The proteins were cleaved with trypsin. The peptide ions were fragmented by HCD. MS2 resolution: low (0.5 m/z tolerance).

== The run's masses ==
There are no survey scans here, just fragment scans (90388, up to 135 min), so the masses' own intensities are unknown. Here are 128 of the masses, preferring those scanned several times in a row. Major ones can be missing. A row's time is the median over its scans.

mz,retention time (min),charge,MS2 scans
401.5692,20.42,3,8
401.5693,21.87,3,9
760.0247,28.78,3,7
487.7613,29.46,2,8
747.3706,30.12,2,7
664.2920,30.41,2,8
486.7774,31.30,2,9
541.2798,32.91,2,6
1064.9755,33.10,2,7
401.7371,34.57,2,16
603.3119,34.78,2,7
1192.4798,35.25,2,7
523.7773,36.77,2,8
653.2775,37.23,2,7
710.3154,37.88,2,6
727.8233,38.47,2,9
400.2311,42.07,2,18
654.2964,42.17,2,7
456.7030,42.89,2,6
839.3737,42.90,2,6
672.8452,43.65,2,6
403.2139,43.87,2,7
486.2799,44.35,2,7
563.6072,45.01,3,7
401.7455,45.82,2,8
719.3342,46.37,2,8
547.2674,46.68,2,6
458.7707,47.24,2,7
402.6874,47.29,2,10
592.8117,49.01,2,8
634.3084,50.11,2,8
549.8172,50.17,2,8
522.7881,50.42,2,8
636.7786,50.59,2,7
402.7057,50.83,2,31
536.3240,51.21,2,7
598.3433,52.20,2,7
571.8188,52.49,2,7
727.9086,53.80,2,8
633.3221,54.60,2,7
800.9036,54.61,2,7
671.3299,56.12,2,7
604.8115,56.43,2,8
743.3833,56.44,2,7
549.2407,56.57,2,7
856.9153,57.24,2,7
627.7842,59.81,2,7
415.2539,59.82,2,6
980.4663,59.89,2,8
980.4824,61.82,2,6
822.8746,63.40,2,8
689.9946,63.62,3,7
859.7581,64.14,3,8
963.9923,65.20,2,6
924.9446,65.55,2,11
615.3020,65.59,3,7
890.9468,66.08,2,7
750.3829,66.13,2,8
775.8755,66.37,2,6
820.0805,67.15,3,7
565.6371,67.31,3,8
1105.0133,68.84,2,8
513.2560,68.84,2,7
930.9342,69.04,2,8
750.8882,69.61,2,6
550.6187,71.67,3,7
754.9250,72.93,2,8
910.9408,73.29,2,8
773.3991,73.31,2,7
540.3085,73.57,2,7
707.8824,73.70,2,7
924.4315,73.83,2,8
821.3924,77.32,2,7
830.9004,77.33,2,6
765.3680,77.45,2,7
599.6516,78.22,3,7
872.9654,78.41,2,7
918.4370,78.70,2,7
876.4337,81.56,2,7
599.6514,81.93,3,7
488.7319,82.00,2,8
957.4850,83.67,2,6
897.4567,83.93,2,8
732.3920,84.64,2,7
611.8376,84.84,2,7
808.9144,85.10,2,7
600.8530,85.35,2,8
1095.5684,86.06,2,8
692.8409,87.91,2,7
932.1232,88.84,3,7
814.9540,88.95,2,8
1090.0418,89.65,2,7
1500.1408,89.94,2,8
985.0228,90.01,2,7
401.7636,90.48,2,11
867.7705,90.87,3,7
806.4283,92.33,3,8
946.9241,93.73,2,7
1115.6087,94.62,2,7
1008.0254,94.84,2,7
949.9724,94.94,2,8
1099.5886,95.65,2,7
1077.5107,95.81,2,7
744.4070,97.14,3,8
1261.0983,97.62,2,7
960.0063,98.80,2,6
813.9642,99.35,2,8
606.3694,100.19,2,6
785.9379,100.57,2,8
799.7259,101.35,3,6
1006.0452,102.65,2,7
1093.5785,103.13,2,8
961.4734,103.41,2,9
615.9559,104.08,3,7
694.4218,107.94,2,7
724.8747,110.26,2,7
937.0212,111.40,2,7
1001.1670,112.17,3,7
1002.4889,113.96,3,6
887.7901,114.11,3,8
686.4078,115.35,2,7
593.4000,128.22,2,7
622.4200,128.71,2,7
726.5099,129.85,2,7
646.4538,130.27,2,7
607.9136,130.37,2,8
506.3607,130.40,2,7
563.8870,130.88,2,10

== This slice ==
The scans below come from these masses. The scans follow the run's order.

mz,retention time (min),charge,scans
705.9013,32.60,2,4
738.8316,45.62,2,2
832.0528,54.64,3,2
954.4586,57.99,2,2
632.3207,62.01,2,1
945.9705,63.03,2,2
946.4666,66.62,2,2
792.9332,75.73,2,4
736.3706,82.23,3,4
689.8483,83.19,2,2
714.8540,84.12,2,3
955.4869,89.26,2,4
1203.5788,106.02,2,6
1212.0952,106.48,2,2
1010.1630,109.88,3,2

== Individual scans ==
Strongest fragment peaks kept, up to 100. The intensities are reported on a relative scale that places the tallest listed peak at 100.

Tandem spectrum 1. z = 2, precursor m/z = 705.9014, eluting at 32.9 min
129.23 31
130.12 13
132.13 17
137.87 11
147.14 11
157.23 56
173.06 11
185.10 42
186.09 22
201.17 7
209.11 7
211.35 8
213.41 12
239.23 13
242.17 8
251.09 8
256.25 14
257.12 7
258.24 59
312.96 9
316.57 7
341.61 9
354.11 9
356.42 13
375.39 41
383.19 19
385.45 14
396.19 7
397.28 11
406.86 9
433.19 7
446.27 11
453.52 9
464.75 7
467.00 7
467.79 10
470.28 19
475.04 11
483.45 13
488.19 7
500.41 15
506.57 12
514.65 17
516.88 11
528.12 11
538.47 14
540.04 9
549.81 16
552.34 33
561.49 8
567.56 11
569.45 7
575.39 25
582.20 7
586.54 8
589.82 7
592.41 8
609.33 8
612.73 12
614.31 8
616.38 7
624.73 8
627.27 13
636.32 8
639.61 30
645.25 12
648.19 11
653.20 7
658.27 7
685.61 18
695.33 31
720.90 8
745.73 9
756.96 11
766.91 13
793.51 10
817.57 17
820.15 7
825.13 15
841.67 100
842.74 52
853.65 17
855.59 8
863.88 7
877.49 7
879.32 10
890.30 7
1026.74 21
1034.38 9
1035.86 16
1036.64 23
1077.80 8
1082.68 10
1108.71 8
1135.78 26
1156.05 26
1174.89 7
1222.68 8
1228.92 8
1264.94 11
Rank 1: ALAEGKPQQIVEK (prob. 99%)
Peak annotations: [(129.23, "y1-H2O"), (147.14, "y1"), (157.23, "a2"), (185.10, "b2"), (256.25, "b3"), (258.24, "y2-H2O"), (375.39, "y3"), (385.45, "b4"), (552.34, "b6-H2O"), (616.38, "y5"), (841.67, "y7"), (842.74, "y7 M+1"), (1026.74, "y9"), (1036.64, "b10"), (1135.78, "b11"), (1264.94, "b12")]

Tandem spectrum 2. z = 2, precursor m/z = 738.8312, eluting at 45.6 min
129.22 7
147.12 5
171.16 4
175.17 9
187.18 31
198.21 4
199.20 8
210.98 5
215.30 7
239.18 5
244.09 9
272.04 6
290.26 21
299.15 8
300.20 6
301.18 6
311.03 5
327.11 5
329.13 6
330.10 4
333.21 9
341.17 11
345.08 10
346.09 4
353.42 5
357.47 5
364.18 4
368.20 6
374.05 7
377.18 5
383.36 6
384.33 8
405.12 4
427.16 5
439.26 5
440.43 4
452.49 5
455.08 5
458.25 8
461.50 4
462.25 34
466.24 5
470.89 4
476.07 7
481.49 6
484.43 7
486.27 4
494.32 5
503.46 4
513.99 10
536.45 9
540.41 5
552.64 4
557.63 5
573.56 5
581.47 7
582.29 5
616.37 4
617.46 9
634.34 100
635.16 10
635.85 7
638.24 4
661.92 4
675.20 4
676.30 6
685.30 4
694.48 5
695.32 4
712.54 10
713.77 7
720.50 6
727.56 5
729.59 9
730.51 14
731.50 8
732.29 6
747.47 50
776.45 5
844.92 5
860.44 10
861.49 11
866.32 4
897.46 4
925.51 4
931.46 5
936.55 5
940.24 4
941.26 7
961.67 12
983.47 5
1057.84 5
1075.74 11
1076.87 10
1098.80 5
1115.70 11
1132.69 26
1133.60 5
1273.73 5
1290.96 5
Rank 1: DAGTGNTLIGDGDDR (prob. 99%)
Peak annotations: [(175.17, "y1"), (187.18, "b2"), (244.09, "b3"), (290.26, "y2"), (327.11, "b4-H2O"), (345.08, "b4"), (384.33, "b5-H2O"), (462.25, "y4"), (616.37, "y6-H2O"), (617.46, "b7 or y12^2+"), (634.34, "y6"), (635.16, "y6 M+1"), (712.54, "b8-H2O"), (747.47, "y7"), (860.44, "y8"), (961.67, "y9"), (1075.74, "y10"), (1115.70, "y11-NH3"), (1132.69, "y11"), (1133.60, "y11 M+1"), (1273.73, "y13-NH3")]

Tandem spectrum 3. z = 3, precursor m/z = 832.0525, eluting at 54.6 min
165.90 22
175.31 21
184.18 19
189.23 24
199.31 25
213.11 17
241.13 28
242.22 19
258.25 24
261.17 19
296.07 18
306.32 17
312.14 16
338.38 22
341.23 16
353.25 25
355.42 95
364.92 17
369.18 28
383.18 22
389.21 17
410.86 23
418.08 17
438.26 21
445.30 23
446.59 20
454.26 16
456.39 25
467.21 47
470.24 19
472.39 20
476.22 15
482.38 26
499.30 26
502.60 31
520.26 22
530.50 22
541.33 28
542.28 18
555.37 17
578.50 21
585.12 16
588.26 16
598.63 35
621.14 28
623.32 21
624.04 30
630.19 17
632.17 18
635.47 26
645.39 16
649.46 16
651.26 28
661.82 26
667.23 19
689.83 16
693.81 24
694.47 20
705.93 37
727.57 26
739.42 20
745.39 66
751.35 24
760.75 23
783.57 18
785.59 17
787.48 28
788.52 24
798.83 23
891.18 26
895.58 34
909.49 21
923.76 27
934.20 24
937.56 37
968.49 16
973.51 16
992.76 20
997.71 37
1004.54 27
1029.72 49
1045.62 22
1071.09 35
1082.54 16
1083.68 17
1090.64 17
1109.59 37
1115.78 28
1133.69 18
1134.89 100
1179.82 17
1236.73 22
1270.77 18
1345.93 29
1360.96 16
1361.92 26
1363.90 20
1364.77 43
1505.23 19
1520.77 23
Rank 1: ILQEQMETSADNEDTGLEDAKR picked at isotope +1 (prob. 35%)
Peak annotations: [(175.31, "y1"), (355.42, "b3"), (467.21, "b4-NH3"), (745.39, "b13^2+"), (760.75, "y14^2+"), (973.51, "b8"), (1004.54, "y9"), (1133.69, "y10"), (1520.77, "y14")]

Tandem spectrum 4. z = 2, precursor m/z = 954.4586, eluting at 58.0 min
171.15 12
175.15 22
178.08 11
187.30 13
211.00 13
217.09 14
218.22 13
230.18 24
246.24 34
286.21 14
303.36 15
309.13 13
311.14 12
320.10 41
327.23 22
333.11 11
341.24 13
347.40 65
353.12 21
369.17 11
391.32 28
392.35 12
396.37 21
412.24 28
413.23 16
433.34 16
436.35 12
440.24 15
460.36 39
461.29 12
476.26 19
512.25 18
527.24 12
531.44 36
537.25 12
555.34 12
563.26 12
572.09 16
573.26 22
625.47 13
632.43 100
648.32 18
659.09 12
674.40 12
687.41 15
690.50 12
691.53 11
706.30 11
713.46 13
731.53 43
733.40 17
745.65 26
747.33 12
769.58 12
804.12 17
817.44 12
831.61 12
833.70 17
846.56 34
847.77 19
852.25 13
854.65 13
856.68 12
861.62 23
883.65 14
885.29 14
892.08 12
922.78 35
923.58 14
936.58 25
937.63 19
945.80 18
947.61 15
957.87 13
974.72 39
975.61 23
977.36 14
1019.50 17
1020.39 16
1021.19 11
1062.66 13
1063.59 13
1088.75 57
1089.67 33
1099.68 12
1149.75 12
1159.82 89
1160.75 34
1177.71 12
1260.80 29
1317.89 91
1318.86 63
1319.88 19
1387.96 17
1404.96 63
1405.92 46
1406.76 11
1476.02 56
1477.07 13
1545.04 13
Rank 1: IN[Deamidated]GM[Oxidation]ASGTANQDVTALTAR (prob. 95%)
Peak annotations: [(175.15, "y1"), (246.24, "y2"), (286.21, "b3"), (347.40, "y3"), (433.34, "b4"), (460.36, "y4"), (461.29, "y4 M+1"), (531.44, "y5"), (573.26, "b6-H2O"), (632.43, "y6"), (648.32, "b7"), (731.53, "y7"), (846.56, "y8"), (945.80, "prec-H2O^2+"), (974.72, "y9"), (975.61, "y9 M+1"), (1062.66, "b11"), (1088.75, "y10"), (1089.67, "y10 M+1"), (1159.82, "y11"), (1160.75, "y11 M+1"), (1177.71, "b12"), (1260.80, "y12"), (1317.89, "y13"), (1318.86, "y13 M+1"), (1404.96, "y14"), (1405.92, "y14 M+1"), (1476.02, "y15"), (1477.07, "y15 M+1")]

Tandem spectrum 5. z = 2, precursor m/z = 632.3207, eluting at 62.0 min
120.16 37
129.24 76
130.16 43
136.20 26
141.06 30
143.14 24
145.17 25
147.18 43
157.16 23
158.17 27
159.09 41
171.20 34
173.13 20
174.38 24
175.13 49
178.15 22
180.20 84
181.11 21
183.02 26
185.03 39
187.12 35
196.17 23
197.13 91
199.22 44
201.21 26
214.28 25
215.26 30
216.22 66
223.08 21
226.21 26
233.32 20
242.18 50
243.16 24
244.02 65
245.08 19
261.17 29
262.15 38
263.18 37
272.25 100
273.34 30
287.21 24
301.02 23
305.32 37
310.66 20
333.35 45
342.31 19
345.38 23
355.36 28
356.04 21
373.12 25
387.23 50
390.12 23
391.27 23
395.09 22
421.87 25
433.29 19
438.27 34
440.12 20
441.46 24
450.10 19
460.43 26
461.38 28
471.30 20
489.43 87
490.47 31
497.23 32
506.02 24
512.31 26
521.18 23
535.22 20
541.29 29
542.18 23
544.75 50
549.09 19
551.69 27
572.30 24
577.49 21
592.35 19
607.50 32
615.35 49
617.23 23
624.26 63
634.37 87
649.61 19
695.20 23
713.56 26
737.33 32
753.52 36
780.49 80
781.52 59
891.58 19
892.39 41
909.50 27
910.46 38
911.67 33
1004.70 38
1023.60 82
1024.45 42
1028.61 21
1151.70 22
Rank 1: QLLEGFDQSAR (prob. 90%)
Peak annotations: [(120.16, "Imm-F"), (157.16, "y1-H2O"), (158.17, "y1-NH3"), (175.13, "y1"), (214.28, "a2"), (242.18, "b2"), (333.35, "y3"), (355.36, "b3"), (461.38, "y4"), (541.29, "b5"), (780.49, "y7"), (909.50, "y8")]

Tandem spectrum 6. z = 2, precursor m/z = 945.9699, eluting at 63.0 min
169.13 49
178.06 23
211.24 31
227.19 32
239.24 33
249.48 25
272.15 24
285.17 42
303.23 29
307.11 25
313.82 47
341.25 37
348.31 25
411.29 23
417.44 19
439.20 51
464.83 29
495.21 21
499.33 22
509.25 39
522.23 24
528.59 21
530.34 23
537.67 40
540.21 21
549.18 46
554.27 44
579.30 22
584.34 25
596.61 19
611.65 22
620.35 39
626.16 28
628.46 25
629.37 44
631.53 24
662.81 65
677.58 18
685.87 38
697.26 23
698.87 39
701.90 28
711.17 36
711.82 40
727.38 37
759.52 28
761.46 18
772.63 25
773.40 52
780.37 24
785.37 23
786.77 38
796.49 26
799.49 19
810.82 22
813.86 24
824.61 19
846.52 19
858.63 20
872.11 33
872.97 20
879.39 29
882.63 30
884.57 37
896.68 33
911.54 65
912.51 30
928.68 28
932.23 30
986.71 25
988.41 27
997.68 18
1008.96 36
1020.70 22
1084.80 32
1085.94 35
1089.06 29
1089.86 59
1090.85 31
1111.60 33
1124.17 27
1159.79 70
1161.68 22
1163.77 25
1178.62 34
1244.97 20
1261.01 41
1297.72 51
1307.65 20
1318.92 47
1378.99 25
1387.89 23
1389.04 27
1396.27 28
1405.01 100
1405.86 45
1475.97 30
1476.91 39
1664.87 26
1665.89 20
Relative to scan 4, this peptide measures about 16.98 Da lighter. Shared peaks include that scan's y8, y11, y12, y14 and y15. Shifted by that mass: scan 4's b7 to 631.53.
Rank 1: INGMASGTANQDVTALTAR (prob. 90%)
Peak annotations: [(211.24, "b2-NH3"), (285.17, "b3"), (631.53, "b7"), (846.52, "y8"), (1159.79, "y11"), (1261.01, "y12"), (1387.89, "y14-NH3"), (1405.01, "y14"), (1405.86, "y14 M+1"), (1475.97, "y15")]

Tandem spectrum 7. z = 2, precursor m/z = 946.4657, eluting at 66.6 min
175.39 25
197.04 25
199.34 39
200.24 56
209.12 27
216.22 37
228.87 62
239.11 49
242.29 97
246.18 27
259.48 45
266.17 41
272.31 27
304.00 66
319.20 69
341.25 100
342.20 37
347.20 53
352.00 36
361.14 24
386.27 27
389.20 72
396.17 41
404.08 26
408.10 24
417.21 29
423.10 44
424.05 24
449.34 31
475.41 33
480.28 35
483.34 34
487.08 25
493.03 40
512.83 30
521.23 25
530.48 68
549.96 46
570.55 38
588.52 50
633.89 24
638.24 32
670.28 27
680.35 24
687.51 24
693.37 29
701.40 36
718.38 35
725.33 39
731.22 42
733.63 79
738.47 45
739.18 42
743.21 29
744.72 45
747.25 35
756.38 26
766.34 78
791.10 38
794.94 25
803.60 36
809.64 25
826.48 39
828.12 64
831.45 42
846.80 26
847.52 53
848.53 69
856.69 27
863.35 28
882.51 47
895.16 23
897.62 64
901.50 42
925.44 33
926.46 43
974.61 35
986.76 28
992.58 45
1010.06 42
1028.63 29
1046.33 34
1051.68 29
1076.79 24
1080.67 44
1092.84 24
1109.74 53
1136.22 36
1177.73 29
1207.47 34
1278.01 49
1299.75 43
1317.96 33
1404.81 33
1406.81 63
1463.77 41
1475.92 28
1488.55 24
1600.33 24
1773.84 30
Against scan 4, this peptide measures about 15.99 Da lighter. Recurring here: scan 4's y1, y2, y3, y7, y9, y13, y14 and y15. Shifted by that mass: scan 4's b4 to 417.21, b11 to 1046.33.
Rank 1: IN[Deamidated]GMASGTANQDVTALTAR (prob. 95%)
Peak annotations: [(175.39, "y1"), (246.18, "y2"), (347.20, "y3"), (417.21, "b4"), (731.22, "y7"), (738.47, "y15^2+"), (794.94, "y16-H2O^2+"), (974.61, "y9"), (1028.63, "b11-H2O"), (1046.33, "b11"), (1317.96, "y13"), (1404.81, "y14"), (1475.92, "y15")]

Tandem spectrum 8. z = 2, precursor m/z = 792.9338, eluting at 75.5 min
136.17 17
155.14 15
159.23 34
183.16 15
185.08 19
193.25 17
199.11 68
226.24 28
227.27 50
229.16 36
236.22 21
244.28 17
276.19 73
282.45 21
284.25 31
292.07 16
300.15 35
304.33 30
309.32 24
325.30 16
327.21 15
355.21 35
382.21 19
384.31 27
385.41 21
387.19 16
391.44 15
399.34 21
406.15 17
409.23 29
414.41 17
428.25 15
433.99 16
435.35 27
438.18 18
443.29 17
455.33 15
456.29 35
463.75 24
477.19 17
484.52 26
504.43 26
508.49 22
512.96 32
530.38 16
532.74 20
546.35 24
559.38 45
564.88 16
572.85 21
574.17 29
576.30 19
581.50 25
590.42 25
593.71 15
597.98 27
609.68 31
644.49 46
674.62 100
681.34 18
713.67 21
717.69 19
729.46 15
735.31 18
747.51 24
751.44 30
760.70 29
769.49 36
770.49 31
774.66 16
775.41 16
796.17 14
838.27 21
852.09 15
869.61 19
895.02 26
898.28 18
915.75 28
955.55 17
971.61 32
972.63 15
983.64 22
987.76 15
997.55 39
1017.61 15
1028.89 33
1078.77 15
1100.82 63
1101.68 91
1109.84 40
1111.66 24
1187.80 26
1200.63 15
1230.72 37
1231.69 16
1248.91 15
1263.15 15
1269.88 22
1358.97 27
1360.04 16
Rank 1: LIGAEGEQIGIIDTR (prob. 99%)
Peak annotations: [(199.11, "a2"), (227.27, "b2"), (276.19, "y2"), (284.25, "b3"), (327.21, "a4"), (355.21, "b4"), (504.43, "y4"), (674.62, "y6"), (1101.68, "y10"), (1230.72, "y11"), (1231.69, "y11 M+1")]

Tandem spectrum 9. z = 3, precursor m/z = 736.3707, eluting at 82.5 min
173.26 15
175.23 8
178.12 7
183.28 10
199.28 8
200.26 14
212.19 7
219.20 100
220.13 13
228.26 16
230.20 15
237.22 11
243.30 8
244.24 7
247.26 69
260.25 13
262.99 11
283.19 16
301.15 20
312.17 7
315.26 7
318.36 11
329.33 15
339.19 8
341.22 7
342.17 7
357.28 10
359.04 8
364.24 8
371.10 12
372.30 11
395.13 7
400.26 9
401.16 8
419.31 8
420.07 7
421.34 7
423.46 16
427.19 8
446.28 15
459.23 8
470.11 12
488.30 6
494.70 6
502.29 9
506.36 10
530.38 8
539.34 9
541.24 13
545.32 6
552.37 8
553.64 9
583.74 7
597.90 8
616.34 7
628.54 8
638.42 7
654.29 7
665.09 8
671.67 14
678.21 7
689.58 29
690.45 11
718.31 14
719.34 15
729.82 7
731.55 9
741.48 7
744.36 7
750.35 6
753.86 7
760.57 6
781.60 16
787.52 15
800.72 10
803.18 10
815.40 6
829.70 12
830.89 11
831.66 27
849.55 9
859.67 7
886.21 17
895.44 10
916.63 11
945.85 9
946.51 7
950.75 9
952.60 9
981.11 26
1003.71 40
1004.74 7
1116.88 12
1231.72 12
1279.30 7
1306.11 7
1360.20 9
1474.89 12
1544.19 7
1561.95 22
Rank 1: FVATQVSDQDISNIHEYLK (prob. 99%)
Peak annotations: [(219.20, "a2"), (243.30, "y2-NH3"), (247.26, "b2"), (260.25, "y2"), (318.36, "b3"), (419.31, "b4"), (423.46, "y3"), (530.38, "b5-NH3"), (552.37, "y4"), (628.54, "b6-H2O"), (689.58, "y5"), (690.45, "y5 M+1"), (781.60, "y13^2+"), (886.21, "y15-H2O^2+"), (895.44, "y15^2+"), (916.63, "y7"), (945.85, "y16^2+"), (981.11, "y17^2+"), (1003.71, "y8"), (1004.74, "y8 M+1"), (1116.88, "y9"), (1231.72, "y10"), (1474.89, "y12"), (1561.95, "y13")]

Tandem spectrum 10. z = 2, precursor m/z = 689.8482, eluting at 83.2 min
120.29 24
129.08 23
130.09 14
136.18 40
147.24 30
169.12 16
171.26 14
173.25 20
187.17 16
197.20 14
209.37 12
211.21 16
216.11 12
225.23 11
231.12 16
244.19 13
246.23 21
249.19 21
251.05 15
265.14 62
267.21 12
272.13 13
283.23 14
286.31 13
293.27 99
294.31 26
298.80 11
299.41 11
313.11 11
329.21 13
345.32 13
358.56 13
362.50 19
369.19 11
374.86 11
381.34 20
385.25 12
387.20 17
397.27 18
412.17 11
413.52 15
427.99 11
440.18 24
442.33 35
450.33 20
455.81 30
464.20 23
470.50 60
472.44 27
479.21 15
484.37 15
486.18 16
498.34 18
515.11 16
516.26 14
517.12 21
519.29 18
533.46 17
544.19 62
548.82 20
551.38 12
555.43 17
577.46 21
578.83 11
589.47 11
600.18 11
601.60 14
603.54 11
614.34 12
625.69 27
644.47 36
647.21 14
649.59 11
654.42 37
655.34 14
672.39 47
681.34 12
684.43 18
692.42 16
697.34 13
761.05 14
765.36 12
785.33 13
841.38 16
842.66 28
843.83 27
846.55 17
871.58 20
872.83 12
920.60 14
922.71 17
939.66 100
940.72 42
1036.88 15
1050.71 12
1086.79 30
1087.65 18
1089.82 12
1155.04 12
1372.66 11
Rank 1: YEFPGDDLPVVK (prob. 99%)
Peak annotations: [(120.29, "Imm-F"), (147.24, "y1"), (246.23, "y2"), (265.14, "a2"), (293.27, "b2"), (345.32, "y3"), (412.17, "a3"), (440.18, "b3"), (442.33, "y4"), (470.50, "y9^2+"), (519.29, "b4-H2O"), (544.19, "y10^2+"), (555.43, "y5"), (842.66, "y8"), (939.66, "y9"), (940.72, "y9 M+1"), (1086.79, "y10"), (1087.65, "y10 M+1")]

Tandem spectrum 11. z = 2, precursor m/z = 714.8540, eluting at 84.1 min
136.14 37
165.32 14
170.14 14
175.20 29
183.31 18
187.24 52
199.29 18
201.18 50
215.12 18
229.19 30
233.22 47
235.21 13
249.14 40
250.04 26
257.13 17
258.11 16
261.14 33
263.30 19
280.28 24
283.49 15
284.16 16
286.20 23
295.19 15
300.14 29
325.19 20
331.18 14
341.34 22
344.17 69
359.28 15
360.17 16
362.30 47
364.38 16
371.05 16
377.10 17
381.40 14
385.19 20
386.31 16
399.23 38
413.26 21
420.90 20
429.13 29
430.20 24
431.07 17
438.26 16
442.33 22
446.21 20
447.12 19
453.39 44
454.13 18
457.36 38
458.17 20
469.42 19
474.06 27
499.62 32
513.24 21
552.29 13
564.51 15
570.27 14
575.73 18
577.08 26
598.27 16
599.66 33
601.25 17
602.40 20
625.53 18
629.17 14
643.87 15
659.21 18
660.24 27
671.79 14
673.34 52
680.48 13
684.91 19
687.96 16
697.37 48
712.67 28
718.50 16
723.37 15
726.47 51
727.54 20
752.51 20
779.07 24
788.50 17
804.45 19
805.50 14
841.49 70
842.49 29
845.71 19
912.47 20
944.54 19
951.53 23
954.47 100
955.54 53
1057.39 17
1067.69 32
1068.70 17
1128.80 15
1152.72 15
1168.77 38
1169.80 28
Rank 1: LFTIIDSADYDR (prob. 99%)
Peak annotations: [(136.14, "Imm-Y"), (175.20, "y1"), (233.22, "a2"), (362.30, "b3"), (453.39, "y3"), (457.36, "b4-H2O"), (726.47, "y6"), (727.54, "y6 M+1"), (841.49, "y7"), (842.49, "y7 M+1"), (954.47, "y8"), (955.54, "y8 M+1"), (1067.69, "y9"), (1068.70, "y9 M+1"), (1168.77, "y10"), (1169.80, "y10 M+1")]

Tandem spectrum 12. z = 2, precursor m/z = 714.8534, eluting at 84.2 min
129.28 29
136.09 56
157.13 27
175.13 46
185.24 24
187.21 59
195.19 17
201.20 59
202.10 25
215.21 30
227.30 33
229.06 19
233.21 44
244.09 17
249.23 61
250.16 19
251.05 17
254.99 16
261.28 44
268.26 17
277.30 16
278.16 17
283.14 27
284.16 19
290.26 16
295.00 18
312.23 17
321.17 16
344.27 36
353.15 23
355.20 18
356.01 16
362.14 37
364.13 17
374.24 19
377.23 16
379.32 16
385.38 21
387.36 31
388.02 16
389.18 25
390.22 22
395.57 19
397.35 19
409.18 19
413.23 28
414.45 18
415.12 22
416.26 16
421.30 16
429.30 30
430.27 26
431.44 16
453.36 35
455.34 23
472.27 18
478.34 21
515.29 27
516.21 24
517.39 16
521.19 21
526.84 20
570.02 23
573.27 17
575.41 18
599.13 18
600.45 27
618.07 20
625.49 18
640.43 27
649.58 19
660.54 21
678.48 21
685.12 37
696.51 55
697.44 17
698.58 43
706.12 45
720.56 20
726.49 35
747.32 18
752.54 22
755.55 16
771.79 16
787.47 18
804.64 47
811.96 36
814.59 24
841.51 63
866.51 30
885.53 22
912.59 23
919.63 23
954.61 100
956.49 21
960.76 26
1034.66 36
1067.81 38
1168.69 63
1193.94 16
The same precursor as scan 11 and at about the same time. Shared peaks include that scan's y1, y3, y6, y7, y8, y9 and y10.
Rank 1: LFTIIDSADYDR (prob. 99%)
Peak annotations: [(136.09, "Imm-Y"), (175.13, "y1"), (233.21, "a2"), (261.28, "b2"), (290.26, "y2"), (344.27, "b3-H2O"), (421.30, "y7^2+"), (453.36, "y3"), (706.12, "prec-H2O^2+"), (726.49, "y6"), (841.51, "y7"), (954.61, "y8"), (1067.81, "y9"), (1168.69, "y10")]

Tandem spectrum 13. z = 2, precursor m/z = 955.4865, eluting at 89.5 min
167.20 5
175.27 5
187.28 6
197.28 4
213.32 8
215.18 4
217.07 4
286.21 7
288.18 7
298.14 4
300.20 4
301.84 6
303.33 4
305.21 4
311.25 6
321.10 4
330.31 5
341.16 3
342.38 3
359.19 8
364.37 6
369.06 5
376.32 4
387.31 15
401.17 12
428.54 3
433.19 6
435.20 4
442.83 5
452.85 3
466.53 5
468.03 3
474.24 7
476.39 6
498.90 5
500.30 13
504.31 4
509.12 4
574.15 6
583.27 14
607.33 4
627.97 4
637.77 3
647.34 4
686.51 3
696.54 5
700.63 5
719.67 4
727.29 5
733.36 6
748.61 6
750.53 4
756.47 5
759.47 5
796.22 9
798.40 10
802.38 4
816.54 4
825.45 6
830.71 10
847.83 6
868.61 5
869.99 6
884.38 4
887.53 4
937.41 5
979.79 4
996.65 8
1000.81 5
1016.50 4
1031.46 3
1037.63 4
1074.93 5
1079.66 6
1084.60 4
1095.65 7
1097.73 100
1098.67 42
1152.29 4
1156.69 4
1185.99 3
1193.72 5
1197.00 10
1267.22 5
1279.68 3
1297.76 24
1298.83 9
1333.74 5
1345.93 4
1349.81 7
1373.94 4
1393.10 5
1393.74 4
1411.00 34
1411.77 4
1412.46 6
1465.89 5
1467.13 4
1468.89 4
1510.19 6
Rank 1: ITDAVITVPAYFDNSQR (prob. 99%)
Peak annotations: [(175.27, "y1"), (187.28, "a2"), (197.28, "b2-H2O"), (215.18, "b2"), (303.33, "y2"), (330.31, "b3"), (401.17, "b4"), (500.30, "b5"), (504.31, "y4"), (686.51, "a7"), (696.54, "b7-H2O"), (1079.66, "y9-H2O"), (1097.73, "y9"), (1098.67, "y9 M+1"), (1197.00, "y10"), (1279.68, "y11-H2O"), (1297.76, "y11"), (1298.83, "y11 M+1"), (1411.00, "y12")]

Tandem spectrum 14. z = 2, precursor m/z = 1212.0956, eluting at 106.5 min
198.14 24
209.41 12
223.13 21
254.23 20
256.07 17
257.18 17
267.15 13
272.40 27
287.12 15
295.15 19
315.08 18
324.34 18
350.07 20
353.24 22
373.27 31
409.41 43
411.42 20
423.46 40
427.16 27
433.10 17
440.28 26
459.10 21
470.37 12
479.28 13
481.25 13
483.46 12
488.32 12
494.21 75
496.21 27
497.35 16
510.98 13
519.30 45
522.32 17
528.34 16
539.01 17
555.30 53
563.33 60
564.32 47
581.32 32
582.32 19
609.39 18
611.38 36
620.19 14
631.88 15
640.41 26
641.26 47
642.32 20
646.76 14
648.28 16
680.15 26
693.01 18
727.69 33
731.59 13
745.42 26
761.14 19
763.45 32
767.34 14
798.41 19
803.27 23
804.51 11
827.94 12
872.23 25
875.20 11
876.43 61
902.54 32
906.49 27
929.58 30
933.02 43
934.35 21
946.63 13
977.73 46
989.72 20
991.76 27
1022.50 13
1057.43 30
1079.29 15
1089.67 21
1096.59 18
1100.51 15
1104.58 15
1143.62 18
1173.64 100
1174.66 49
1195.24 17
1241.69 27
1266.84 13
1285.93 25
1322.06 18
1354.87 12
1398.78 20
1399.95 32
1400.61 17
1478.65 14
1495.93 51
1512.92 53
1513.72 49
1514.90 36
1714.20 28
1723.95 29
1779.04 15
Rank 1: QPDLGSLSINPQPFPTDQDTPR (prob. 90%)
Peak annotations: [(198.14, "a2"), (254.23, "y2-H2O"), (272.40, "y2"), (324.34, "b3-NH3"), (373.27, "y3"), (470.37, "y4-H2O"), (483.46, "a5"), (488.32, "y4"), (494.21, "b5-NH3"), (581.32, "b6-NH3"), (731.59, "y6"), (798.41, "b8"), (929.58, "y8"), (1104.58, "b11-H2O"), (1173.64, "y10"), (1174.66, "y10 M+1"), (1398.78, "y12"), (1512.92, "y13"), (1513.72, "y13 M+1")]

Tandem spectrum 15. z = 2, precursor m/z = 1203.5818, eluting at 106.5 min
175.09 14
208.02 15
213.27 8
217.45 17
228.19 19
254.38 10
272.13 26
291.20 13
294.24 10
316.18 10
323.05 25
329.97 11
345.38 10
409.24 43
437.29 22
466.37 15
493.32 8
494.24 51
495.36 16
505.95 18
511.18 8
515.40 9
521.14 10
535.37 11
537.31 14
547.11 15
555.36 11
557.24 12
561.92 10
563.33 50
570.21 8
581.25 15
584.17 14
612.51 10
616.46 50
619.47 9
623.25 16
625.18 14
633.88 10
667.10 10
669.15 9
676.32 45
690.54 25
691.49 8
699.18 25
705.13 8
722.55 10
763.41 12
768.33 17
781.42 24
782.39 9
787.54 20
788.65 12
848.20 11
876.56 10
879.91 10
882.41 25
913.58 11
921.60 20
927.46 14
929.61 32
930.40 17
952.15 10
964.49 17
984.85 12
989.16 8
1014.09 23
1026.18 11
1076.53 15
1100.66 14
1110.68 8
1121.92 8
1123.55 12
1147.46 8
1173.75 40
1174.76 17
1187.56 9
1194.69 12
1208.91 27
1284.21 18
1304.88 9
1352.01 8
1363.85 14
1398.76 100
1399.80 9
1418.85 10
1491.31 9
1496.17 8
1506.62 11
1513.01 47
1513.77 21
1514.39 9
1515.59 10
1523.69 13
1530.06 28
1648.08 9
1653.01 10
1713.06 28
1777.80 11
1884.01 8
Against scan 14, the neutral mass is about 17.03 Da lighter. The peaks in common include that scan's y2, y8, y10, y12 and y13. Moved by the same mass: that scan's b8 to 781.42.
Rank 1: [Gln->pyro-Glu]-QPDLGSLSINPQPFPTDQDTPR (prob. 99%)
Peak annotations: [(175.09, "y1"), (272.13, "y2"), (409.24, "a4"), (437.29, "b4"), (466.37, "a5"), (494.24, "b5"), (495.36, "b5 M+1"), (563.33, "b6-H2O"), (581.25, "b6"), (616.46, "y5"), (676.32, "b7-H2O"), (763.41, "b8-H2O"), (781.42, "b8"), (782.39, "b8 M+1"), (876.56, "b9-H2O"), (913.58, "y16^2+"), (929.61, "y8"), (1076.53, "y9"), (1173.75, "y10"), (1174.76, "y10 M+1"), (1194.69, "prec-H2O^2+"), (1398.76, "y12"), (1399.80, "y12 M+1"), (1513.01, "y13"), (1713.06, "y15")]

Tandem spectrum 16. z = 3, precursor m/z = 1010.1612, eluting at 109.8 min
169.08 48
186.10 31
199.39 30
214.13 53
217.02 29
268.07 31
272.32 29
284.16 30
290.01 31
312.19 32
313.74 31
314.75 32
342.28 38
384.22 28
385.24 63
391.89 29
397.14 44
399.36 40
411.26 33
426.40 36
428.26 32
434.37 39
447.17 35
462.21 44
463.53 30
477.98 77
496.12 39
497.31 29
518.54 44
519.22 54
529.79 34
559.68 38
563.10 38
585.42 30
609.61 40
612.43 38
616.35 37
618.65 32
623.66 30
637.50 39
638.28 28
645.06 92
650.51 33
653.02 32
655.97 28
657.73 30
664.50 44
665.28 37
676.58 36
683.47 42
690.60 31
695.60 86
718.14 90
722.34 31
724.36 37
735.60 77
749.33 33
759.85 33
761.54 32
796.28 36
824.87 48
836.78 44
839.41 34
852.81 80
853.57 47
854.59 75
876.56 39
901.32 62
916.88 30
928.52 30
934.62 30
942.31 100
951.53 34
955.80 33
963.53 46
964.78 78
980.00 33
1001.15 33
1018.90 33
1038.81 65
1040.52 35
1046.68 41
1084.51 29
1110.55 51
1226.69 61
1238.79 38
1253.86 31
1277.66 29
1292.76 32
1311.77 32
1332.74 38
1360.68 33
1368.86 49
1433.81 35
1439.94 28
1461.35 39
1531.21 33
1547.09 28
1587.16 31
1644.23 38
Rank 1: no reliable match

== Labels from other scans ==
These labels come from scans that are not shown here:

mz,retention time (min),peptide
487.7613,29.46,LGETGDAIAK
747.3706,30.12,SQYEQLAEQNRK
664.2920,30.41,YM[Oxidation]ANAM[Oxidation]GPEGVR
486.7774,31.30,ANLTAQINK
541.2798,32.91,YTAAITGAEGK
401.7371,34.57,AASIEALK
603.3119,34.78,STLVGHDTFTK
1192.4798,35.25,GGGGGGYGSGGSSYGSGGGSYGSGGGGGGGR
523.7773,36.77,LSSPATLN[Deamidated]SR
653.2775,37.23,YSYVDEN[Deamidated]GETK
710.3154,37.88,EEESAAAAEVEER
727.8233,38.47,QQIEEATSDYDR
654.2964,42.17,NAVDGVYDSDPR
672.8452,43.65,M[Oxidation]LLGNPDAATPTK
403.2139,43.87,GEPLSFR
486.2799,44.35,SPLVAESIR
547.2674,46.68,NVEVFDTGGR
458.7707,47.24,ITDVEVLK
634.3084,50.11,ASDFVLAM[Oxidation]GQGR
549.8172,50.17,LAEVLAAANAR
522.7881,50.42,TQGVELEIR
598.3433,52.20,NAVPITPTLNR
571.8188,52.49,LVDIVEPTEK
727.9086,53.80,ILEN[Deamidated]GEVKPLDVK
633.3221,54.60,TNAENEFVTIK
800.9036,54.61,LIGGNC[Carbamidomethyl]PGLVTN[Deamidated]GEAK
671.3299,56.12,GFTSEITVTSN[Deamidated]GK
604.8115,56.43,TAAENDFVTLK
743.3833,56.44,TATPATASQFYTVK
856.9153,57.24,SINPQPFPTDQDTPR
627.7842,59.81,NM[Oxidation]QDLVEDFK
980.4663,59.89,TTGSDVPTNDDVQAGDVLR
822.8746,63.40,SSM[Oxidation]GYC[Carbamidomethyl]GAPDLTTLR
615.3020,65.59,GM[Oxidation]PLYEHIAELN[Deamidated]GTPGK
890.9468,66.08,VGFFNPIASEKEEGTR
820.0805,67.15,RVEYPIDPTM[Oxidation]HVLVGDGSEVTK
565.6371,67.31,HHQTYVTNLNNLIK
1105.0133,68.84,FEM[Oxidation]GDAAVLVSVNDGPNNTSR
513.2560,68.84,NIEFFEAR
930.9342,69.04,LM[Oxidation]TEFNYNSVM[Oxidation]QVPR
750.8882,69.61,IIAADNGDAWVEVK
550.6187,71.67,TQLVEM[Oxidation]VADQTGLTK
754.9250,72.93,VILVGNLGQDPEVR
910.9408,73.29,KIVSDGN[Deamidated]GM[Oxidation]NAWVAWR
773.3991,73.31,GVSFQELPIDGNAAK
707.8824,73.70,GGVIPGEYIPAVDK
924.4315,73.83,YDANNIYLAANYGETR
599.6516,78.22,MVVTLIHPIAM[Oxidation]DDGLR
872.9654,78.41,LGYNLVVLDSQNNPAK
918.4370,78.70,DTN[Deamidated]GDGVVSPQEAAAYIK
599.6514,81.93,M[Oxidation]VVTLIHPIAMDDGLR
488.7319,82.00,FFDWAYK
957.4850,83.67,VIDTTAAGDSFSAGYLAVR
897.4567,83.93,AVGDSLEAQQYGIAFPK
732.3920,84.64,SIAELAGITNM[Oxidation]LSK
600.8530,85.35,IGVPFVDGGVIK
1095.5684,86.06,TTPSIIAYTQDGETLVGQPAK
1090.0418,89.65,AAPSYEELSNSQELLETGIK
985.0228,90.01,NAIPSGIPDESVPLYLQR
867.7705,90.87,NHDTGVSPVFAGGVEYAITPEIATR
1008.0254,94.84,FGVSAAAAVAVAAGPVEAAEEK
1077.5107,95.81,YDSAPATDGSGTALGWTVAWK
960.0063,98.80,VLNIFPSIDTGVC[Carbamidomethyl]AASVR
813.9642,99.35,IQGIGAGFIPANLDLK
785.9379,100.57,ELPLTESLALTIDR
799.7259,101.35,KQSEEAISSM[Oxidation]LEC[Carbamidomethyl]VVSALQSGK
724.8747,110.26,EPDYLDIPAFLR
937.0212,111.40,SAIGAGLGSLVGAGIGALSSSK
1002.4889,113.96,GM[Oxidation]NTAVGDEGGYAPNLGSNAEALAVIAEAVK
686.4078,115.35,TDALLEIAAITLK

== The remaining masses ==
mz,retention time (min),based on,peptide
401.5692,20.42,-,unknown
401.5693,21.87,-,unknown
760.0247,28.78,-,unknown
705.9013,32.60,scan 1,ALAEGKPQQIVEK
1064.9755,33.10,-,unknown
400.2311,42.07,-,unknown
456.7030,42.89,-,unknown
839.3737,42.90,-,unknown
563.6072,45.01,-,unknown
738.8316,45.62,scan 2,DAGTGNTLIGDGDDR
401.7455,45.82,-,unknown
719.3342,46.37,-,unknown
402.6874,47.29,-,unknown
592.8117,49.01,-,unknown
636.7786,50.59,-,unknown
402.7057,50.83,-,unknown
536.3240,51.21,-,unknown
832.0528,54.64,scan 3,ILQEQMETSADNEDTGLEDAKR picked at isotope +1 (only a guess)
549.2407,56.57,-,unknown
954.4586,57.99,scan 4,IN[Deamidated]GM[Oxidation]ASGTANQDVTALTAR
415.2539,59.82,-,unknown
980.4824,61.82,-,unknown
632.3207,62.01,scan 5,QLLEGFDQSAR
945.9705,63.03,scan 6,INGMASGTANQDVTALTAR
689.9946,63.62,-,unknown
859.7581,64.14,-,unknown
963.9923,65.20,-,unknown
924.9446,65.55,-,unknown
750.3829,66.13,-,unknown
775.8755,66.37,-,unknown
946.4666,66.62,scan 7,IN[Deamidated]GMASGTANQDVTALTAR
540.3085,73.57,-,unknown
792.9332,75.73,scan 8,LIGAEGEQIGIIDTR
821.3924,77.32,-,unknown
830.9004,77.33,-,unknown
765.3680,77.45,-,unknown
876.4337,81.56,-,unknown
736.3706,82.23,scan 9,FVATQVSDQDISNIHEYLK
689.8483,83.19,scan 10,YEFPGDDLPVVK
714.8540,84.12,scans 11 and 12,LFTIIDSADYDR
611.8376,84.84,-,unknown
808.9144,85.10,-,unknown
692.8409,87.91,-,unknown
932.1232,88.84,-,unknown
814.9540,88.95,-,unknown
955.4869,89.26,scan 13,ITDAVITVPAYFDNSQR
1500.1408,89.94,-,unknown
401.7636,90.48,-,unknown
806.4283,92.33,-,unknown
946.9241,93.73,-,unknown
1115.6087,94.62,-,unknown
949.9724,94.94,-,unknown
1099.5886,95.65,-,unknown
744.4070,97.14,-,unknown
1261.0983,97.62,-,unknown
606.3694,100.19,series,"likely an ethoxylated polymer, in a series 44.026 Da apart in neutral mass"
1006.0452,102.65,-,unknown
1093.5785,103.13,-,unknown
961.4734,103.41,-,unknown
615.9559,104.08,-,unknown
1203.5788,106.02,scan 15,[Gln->pyro-Glu]-QPDLGSLSINPQPFPTDQDTPR
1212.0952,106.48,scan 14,QPDLGSLSINPQPFPTDQDTPR
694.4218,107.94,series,"likely an ethoxylated polymer, in a series 44.026 Da apart in neutral mass"
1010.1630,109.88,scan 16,unknown
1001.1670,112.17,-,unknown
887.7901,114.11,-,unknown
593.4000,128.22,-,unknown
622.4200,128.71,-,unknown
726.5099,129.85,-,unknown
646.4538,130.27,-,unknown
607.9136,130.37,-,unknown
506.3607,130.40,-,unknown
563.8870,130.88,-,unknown